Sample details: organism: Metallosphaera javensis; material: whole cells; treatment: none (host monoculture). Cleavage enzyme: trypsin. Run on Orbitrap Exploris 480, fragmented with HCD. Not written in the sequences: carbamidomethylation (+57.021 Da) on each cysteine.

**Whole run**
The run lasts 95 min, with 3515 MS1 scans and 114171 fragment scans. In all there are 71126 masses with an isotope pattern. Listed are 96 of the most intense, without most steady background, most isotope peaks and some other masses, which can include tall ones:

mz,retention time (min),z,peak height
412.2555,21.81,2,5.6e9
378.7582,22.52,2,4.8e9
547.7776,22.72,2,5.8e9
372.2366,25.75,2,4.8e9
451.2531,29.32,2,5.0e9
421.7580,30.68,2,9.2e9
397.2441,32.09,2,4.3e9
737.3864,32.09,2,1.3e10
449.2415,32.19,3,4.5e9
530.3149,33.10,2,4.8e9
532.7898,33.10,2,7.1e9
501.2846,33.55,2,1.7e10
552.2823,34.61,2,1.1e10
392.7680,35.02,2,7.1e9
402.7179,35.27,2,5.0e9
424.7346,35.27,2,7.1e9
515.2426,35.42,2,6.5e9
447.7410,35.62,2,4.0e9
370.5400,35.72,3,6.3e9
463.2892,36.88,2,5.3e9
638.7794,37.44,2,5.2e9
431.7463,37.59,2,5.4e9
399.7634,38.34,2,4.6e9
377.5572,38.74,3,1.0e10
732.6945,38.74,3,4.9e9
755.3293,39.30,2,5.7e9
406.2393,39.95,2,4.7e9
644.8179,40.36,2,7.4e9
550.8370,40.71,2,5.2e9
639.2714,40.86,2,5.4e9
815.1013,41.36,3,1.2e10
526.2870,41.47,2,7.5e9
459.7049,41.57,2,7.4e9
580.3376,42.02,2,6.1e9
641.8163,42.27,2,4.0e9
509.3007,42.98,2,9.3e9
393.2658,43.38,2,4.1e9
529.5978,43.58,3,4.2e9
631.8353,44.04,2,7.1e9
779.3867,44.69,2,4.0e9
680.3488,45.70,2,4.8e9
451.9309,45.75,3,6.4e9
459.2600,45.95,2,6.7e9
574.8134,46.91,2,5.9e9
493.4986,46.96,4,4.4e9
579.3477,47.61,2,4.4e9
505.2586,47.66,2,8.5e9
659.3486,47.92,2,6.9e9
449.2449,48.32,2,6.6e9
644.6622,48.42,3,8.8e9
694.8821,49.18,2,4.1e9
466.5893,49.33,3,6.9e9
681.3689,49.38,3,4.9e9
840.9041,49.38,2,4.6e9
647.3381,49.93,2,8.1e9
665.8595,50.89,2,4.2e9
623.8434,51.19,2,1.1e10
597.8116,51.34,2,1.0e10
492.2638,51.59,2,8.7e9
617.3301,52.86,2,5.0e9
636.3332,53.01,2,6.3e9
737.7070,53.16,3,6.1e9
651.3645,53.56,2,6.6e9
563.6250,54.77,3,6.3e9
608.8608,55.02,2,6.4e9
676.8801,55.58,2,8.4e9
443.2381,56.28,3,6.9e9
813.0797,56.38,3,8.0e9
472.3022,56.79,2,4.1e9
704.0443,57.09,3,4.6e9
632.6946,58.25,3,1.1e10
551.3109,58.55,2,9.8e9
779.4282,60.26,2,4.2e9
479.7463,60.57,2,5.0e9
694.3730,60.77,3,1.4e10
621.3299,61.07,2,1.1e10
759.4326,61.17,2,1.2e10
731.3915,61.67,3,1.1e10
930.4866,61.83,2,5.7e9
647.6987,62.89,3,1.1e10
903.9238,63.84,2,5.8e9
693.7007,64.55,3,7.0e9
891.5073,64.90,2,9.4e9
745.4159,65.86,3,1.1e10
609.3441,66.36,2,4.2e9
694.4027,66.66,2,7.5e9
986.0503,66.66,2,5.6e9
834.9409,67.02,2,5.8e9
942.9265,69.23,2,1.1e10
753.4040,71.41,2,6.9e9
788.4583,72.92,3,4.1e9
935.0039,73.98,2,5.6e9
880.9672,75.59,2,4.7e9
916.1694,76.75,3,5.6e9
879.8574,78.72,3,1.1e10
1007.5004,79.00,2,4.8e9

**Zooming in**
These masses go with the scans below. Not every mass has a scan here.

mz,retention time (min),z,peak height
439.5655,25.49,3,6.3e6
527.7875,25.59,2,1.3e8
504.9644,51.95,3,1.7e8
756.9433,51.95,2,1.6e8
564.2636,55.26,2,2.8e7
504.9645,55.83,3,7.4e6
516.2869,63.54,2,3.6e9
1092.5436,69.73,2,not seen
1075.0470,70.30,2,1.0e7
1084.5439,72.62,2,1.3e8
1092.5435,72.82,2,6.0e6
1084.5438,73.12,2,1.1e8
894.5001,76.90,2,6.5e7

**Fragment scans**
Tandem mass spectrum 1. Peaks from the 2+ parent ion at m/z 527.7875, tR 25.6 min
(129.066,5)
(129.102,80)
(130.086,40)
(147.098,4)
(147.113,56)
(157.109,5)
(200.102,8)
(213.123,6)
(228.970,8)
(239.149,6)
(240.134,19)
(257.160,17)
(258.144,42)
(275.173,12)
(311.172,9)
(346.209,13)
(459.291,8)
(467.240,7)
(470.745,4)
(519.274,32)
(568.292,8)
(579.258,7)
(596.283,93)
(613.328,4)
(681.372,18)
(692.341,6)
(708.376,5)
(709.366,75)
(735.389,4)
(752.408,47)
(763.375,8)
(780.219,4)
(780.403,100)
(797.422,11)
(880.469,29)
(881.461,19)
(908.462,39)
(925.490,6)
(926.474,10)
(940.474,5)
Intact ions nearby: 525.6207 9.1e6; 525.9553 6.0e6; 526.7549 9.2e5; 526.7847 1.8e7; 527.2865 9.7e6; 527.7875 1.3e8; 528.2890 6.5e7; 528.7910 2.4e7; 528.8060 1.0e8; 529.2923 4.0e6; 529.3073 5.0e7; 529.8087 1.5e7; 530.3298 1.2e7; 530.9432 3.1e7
Peak assignments: {"y1": 147.11, "y2": 275.17, "y3": 346.21, "y4": 459.29, "b3": 467.24, "b4": 596.28, "b5": 709.37, "b6": 780.40, "b7": 908.46, "y1-H2O": 129.10, "y1-NH3": 130.09, "y2-H2O": 257.16, "y2-NH3": 258.14, "b4-NH3": 579.26, "b5-NH3": 692.34, "b6-NH3": 763.38, "a4": 568.29, "a5": 681.37, "a6": 752.41, "a7": 880.47, "prec-NH3 2+": 519.27, "int. AQ": 200.10}
Likeliest peptide: RYFEIAQK
Probability correct: 0.99
Also possible: none found

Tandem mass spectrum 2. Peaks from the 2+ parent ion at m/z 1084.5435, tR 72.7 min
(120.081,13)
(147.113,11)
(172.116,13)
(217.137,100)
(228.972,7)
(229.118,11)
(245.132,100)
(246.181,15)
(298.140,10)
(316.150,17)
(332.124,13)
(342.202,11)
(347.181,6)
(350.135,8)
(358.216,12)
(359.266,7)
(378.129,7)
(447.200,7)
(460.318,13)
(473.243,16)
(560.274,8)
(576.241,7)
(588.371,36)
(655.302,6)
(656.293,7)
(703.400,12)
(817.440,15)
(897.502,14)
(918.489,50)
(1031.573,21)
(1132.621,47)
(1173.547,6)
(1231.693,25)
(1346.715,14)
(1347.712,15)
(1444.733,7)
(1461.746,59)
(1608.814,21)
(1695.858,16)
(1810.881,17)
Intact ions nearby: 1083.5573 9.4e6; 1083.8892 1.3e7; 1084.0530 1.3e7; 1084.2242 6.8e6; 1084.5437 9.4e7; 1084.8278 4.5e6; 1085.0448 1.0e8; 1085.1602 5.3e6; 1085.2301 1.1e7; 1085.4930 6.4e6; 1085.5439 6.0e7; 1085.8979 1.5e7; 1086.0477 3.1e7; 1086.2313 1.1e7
Peak assignments: {"y1": 147.11, "y2": 246.18, "y3": 359.27, "y4": 460.32, "y6": 588.37, "y7": 703.40, "y8": 817.44, "y9": 918.49, "y10": 1031.57, "y11": 1132.62, "y12": 1231.69, "y13": 1346.72, "y14": 1461.75, "y15": 1608.81, "y16": 1695.86, "y17": 1810.88, "b2": 245.13, "b3": 358.22, "b4": 473.24, "b5": 560.27, "a2": 217.14, "int. ID": 229.12, "int. IDS-H2O": 298.14, "int. IDS": 316.15, "int. DSF-H2O": 332.12, "int. LID": 342.20, "int. DSF": 350.14, "int. FN(+0.98)D": 378.13, "imm F": 120.08, "y13 isotope": 1347.71}
Likeliest peptide: MLIDSFN(+0.98)DVTITNDGATIVK
Probability correct: 0.98
Also possible: none found

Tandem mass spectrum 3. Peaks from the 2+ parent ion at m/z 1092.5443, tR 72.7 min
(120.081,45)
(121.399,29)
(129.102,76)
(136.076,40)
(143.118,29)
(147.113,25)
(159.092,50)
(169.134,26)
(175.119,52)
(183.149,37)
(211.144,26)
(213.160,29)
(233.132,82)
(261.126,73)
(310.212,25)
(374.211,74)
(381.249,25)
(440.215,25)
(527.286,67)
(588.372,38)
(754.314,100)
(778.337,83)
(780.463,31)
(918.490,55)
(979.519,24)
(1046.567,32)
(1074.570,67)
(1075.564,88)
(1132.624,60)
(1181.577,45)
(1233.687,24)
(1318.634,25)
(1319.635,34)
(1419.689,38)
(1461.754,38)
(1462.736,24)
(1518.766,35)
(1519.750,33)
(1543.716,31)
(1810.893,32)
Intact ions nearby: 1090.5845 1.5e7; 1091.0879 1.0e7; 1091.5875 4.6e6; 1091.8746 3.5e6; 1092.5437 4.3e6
Compared with scan 2, this peptide measures about 16.00 Da heavier. The peaks in common include that scan's y1, y6, y9, y11 and y14. Shifted by that mass: scan 2's b2 to 261.13, b3 to 374.21.
Peak assignments: {"y1": 147.11, "y6": 588.37, "y9": 918.49, "y11": 1132.62, "y14": 1461.75, "b2": 261.13, "b3": 374.21, "y1-H2O": 129.10, "b3-CH4SO": 310.21, "a2": 233.13, "imm F": 120.08}
Likeliest peptide: M(+15.99)LIDSFN(+0.98)DVTITNDGATIVK
Probability correct: 0.85
Also possible: none found

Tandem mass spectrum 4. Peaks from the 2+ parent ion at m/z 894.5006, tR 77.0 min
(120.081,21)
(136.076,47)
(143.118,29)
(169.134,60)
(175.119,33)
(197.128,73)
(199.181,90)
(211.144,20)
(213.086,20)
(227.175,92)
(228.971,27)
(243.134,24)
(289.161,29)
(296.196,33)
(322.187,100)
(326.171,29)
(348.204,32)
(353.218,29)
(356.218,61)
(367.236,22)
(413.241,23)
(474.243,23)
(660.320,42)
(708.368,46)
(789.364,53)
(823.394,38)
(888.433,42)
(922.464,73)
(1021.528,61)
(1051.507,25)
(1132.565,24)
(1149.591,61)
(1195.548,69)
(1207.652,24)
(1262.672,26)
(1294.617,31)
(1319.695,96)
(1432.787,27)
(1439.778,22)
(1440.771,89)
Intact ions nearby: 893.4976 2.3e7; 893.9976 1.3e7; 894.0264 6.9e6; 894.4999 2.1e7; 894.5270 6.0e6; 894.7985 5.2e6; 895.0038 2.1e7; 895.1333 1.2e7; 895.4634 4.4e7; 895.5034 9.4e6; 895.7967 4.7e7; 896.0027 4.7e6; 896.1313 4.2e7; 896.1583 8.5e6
Peak assignments: {"y1": 175.12, "y2": 322.19, "y6": 708.37, "y7": 823.39, "y8": 922.46, "y9": 1021.53, "y10": 1149.59, "y11": 1262.67, "y12": 1319.70, "y13": 1432.79, "b2": 227.18, "b3": 356.22, "y10-NH3": 1132.57, "a2": 199.18, "int. LE": 243.13, "int. LEIG": 413.24, "imm F": 120.08}
Likeliest peptide: LLEIGLQVVDLSADFR
Probability correct: 0.99
Also possible: none found

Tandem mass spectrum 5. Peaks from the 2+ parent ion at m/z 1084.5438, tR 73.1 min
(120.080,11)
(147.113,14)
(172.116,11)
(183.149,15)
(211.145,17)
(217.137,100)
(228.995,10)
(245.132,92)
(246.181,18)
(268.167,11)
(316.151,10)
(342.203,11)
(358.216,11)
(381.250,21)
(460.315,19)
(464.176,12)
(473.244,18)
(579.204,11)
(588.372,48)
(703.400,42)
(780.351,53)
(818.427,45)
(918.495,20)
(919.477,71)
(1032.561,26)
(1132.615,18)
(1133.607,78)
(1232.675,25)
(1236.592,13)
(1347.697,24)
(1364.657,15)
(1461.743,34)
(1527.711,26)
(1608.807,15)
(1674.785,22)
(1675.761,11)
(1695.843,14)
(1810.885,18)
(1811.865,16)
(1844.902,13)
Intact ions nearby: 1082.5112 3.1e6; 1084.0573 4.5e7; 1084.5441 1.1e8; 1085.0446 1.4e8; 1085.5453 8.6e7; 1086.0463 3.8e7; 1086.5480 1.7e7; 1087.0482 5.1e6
The same precursor as scan 2 and at about the same time. A modification may sit on another residue here, which would move the fragments between the two sites. Shared peaks include scan 2's y2, y4, y6, y7, y14, y15, y16 and y17.
Peak assignments: {"y1": 147.11, "y2": 246.18, "y4": 460.32, "y6": 588.37, "y7": 703.40, "y8": 818.43, "y9": 919.48, "y10": 1032.56, "y11": 1133.61, "y12": 1232.68, "y13": 1347.70, "y14": 1461.74, "y15": 1608.81, "y16": 1695.84, "y17": 1810.89, "b2": 245.13, "b3": 358.22, "b4": 473.24, "a2": 217.14, "int. IDS": 316.15, "int. LID": 342.20, "int. DSFN": 464.18, "imm F": 120.08}
Likeliest peptide: MLIDSFNDVTITN(+0.98)DGATIVK
Probability correct: 0.99
Also possible: none found

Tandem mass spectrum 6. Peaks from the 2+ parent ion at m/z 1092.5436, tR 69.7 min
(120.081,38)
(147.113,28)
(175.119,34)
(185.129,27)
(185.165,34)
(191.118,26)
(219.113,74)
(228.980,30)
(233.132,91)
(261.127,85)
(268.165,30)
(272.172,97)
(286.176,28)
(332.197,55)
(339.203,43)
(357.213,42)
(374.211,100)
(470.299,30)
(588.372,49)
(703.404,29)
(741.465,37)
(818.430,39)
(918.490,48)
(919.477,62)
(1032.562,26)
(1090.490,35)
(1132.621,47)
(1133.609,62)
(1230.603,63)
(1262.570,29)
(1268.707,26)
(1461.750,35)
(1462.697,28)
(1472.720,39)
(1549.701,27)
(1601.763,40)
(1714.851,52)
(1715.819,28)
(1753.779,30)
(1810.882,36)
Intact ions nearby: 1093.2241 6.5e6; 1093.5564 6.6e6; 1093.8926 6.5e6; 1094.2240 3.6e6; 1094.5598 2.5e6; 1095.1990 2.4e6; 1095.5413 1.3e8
Same precursor as scan 3, but 3 min earlier. A modification may sit on another residue here, which would move the fragments between the two sites. The peaks in common include that scan's b2, b3, y1, y6 and y14.
Peak assignments: {"y1": 147.11, "y6": 588.37, "y7": 703.40, "y8": 818.43, "y9": 919.48, "y10": 1032.56, "y11": 1133.61, "y14": 1461.75, "y17": 1810.88, "b2": 261.13, "b3": 374.21, "a2": 233.13, "int. ATI-H2O": 268.17, "int. ATI": 286.18, "imm F": 120.08}
Likeliest peptide: M(+15.99)LIDSFNDVTITN(+0.98)DGATIVK
Probability correct: 0.99
Also possible: none found

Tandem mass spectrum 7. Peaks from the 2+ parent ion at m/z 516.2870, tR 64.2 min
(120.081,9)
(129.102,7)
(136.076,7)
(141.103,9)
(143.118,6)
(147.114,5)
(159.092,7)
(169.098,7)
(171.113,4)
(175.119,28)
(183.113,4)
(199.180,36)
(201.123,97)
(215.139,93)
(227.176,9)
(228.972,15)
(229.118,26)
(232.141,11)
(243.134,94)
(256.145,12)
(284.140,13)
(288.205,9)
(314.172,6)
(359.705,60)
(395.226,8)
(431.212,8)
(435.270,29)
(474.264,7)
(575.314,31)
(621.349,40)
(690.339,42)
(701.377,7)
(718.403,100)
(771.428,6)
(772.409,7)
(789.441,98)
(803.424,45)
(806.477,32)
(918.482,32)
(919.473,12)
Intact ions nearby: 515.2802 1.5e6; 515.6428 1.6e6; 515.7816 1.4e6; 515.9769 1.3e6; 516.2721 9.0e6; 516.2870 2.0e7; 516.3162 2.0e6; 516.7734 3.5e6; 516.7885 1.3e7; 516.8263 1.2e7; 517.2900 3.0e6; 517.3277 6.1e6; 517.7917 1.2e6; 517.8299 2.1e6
Peak assignments: {"y1": 175.12, "y2": 288.21, "y3": 435.27, "y4": 621.35, "y5": 718.40, "y5 2+": 359.71, "y6": 789.44, "y6 2+": 395.23, "y7": 918.48, "b2": 243.13, "b3": 314.17, "y5-NH3": 701.38, "y6-NH3": 772.41, "a2": 215.14, "int. AP-CO": 141.10, "int. AP": 169.10, "int. PW-CO": 256.15, "int. PW": 284.14, "imm F": 120.08, "imm W": 159.09}
Likeliest peptide: LEAPWFLR
Probability correct: 0.99
Also possible: none found

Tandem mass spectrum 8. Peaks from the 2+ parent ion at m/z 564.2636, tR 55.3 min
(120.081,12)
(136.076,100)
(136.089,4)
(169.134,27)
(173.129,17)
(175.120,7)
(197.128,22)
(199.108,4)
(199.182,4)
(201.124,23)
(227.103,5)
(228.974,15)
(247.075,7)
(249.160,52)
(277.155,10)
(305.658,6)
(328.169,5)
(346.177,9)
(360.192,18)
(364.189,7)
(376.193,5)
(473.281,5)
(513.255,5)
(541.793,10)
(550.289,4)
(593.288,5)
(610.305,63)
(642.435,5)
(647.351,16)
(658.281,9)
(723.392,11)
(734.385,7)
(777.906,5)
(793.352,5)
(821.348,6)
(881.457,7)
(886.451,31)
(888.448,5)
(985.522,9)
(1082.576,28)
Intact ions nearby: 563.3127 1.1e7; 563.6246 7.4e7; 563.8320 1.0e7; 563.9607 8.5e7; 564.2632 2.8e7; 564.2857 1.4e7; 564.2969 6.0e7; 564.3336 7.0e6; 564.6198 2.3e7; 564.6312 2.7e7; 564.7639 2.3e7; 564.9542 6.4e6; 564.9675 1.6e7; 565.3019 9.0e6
Peak assignments: {"y1": 175.12, "y4": 550.29, "y5": 647.35, "y6": 734.39, "y7": 881.46, "b2": 247.08, "imm F": 120.08}
Likeliest peptide: MDFSPFVER
Probability correct: 0.90
Also possible: none found
Likely interfering peptide: YISLMPVYLPHSGGR/3 at m/z 563.96, with b2 277.16, b3 364.19, y4 376.19, y5 513.26, y6 610.31, y7 723.39, y8 886.45, y9 985.52, y10 1082.58

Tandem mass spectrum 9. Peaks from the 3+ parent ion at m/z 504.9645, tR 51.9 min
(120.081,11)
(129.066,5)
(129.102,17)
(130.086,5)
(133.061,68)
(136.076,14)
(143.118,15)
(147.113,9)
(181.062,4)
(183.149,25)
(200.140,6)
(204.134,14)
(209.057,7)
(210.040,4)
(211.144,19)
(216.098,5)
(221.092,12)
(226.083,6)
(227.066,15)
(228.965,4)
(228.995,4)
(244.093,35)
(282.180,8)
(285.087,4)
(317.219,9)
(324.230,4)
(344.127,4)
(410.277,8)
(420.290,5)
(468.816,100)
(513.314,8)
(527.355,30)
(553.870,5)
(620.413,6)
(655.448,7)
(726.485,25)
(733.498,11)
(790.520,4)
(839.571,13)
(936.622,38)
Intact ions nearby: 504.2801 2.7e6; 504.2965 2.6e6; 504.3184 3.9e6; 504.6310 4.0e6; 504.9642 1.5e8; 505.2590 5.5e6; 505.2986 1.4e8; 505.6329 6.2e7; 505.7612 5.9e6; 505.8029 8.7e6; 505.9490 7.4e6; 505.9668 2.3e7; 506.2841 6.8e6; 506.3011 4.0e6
Peak assignments: {"y1": 147.11, "y2": 204.13, "y3": 317.22, "y5": 527.36, "y6": 655.45, "y7": 726.49, "y8": 839.57, "y8 2+": 420.29, "y9": 936.62, "y9 2+": 468.82, "y11 2+": 553.87, "b2": 244.09, "y1-H2O": 129.10, "y1-NH3": 130.09, "b2-H2O": 226.08, "b2-NH3": 227.07, "a2": 216.10, "int. IP-CO": 183.15, "int. AK": 200.14, "int. IP": 211.14, "int. YG": 221.09, "int. PLA": 282.18, "int. IPL": 324.23, "int. PLAK": 410.28, "int. PLAKPI": 620.41, "imm Y": 136.08}
Likeliest peptide: DQYGIPLAKPIIGK
Probability correct: 0.99
Also possible: none found

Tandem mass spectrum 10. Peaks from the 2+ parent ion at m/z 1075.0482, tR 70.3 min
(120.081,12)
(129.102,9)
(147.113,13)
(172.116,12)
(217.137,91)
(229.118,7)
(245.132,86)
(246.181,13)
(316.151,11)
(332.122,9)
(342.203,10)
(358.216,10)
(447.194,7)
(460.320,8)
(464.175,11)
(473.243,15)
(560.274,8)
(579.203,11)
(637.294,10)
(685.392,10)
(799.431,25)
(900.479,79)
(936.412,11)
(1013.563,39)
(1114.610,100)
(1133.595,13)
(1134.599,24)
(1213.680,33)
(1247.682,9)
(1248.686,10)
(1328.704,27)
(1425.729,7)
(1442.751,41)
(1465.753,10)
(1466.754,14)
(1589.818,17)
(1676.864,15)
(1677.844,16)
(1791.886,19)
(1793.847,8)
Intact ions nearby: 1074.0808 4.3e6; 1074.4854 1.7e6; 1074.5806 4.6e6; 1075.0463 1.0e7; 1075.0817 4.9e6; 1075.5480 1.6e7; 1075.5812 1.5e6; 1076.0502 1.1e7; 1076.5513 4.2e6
Relative to scan 2, this peptide measures about 18.99 Da lighter. The peaks in common include scan 2's b2, b3, b4, b5, y1 and y2. Moved by the same mass: scan 2's y14 to 1442.75, y15 to 1589.82, y16 to 1676.86, y17 to 1791.89.
Peak assignments: {"y1": 147.11, "y2": 246.18, "y7": 685.39, "y8": 799.43, "y9": 900.48, "y10": 1013.56, "y11": 1114.61, "y12": 1213.68, "y13": 1328.70, "y14": 1442.75, "y15": 1589.82, "y16": 1676.86, "y17": 1791.89, "b2": 245.13, "b3": 358.22, "b4": 473.24, "b5": 560.27, "b8": 936.41, "y1-H2O": 129.10, "y14-NH3": 1425.73, "a2": 217.14, "int. ID": 229.12, "int. IDS": 316.15, "int. LID": 342.20, "int. DSFN": 464.18, "imm F": 120.08}
Likeliest peptide: MLIDSFNDVTITND(-18.01)GATIVK
Probability correct: 0.65
Also possible: MLIDSFNDVTITNDGAT(-18.01)IVK, probability 0.20

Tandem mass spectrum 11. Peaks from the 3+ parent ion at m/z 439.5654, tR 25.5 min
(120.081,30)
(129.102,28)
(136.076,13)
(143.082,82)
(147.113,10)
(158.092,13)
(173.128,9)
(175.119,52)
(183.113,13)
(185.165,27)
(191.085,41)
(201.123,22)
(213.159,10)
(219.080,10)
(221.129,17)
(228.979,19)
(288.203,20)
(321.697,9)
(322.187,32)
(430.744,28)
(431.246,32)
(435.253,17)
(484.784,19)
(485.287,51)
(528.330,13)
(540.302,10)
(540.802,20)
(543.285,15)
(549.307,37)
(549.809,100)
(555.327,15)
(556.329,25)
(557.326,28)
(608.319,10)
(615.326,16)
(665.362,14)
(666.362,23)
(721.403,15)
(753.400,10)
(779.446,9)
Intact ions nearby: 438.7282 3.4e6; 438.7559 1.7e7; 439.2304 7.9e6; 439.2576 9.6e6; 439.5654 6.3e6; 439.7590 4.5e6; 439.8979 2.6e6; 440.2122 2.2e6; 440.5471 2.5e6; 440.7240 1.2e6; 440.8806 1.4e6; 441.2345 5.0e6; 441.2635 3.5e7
Peak assignments: {"y1": 175.12, "y4": 485.29, "y7 2+": 435.25, "y8 2+": 484.78, "y9 2+": 549.31, "b2": 219.08, "y1-NH3": 158.09, "y6-NH3": 753.40, "y9-H2O 2+": 540.30, "y9-NH3 2+": 540.80, "a2": 191.09, "y9 2+ isotope": 549.81}
Likeliest peptide: SMEVVERPNVR at M+1
Probability correct: 0.99
Also possible: none found

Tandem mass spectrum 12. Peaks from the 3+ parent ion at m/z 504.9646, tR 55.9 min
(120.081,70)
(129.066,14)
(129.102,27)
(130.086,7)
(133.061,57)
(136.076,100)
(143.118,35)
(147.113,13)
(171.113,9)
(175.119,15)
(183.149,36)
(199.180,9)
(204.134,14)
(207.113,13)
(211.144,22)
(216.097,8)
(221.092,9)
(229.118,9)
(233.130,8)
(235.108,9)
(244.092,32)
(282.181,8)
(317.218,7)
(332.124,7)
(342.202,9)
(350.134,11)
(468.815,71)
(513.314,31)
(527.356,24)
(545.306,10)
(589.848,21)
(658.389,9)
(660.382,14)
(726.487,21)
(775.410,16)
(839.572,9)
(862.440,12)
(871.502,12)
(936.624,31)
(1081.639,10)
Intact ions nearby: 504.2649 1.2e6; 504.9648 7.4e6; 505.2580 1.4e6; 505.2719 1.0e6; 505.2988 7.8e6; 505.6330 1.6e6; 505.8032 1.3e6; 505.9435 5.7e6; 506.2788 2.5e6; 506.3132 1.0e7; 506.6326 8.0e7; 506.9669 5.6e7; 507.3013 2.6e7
Same precursor as scan 9, but 4 min later. The peaks in common include that scan's y1, y2, y3, y5, y7, y8, y9 and y9 2+.
Peak assignments: {"y1": 147.11, "y2": 204.13, "y3": 317.22, "y5": 527.36, "y7": 726.49, "y8": 839.57, "y9": 936.62, "y9 2+": 468.82, "b2": 244.09, "y1-H2O": 129.10, "y1-NH3": 130.09, "a2": 216.10, "int. PLA": 282.18, "imm Y": 136.08}
Likeliest peptide: DQYGIPLAKPIIGK
Probability correct: 0.99
Also possible: none found

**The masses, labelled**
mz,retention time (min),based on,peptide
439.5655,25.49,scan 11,SMEVVERPNVR at M+1
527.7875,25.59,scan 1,RYFEIAQK
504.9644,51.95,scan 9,DQYGIPLAKPIIGK
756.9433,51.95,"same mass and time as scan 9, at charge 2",DQYGIPLAKPIIGK
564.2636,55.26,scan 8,MDFSPFVER
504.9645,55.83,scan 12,DQYGIPLAKPIIGK
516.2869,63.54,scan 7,LEAPWFLR
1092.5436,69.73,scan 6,M(+15.99)LIDSFNDVTITN(+0.98)DGATIVK
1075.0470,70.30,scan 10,MLIDSFNDVTITND(-18.01)GATIVK (site uncertain)
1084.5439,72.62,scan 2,MLIDSFN(+0.98)DVTITNDGATIVK
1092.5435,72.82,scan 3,M(+15.99)LIDSFN(+0.98)DVTITNDGATIVK
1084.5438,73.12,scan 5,MLIDSFNDVTITN(+0.98)DGATIVK
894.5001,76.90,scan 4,LLEIGLQVVDLSADFR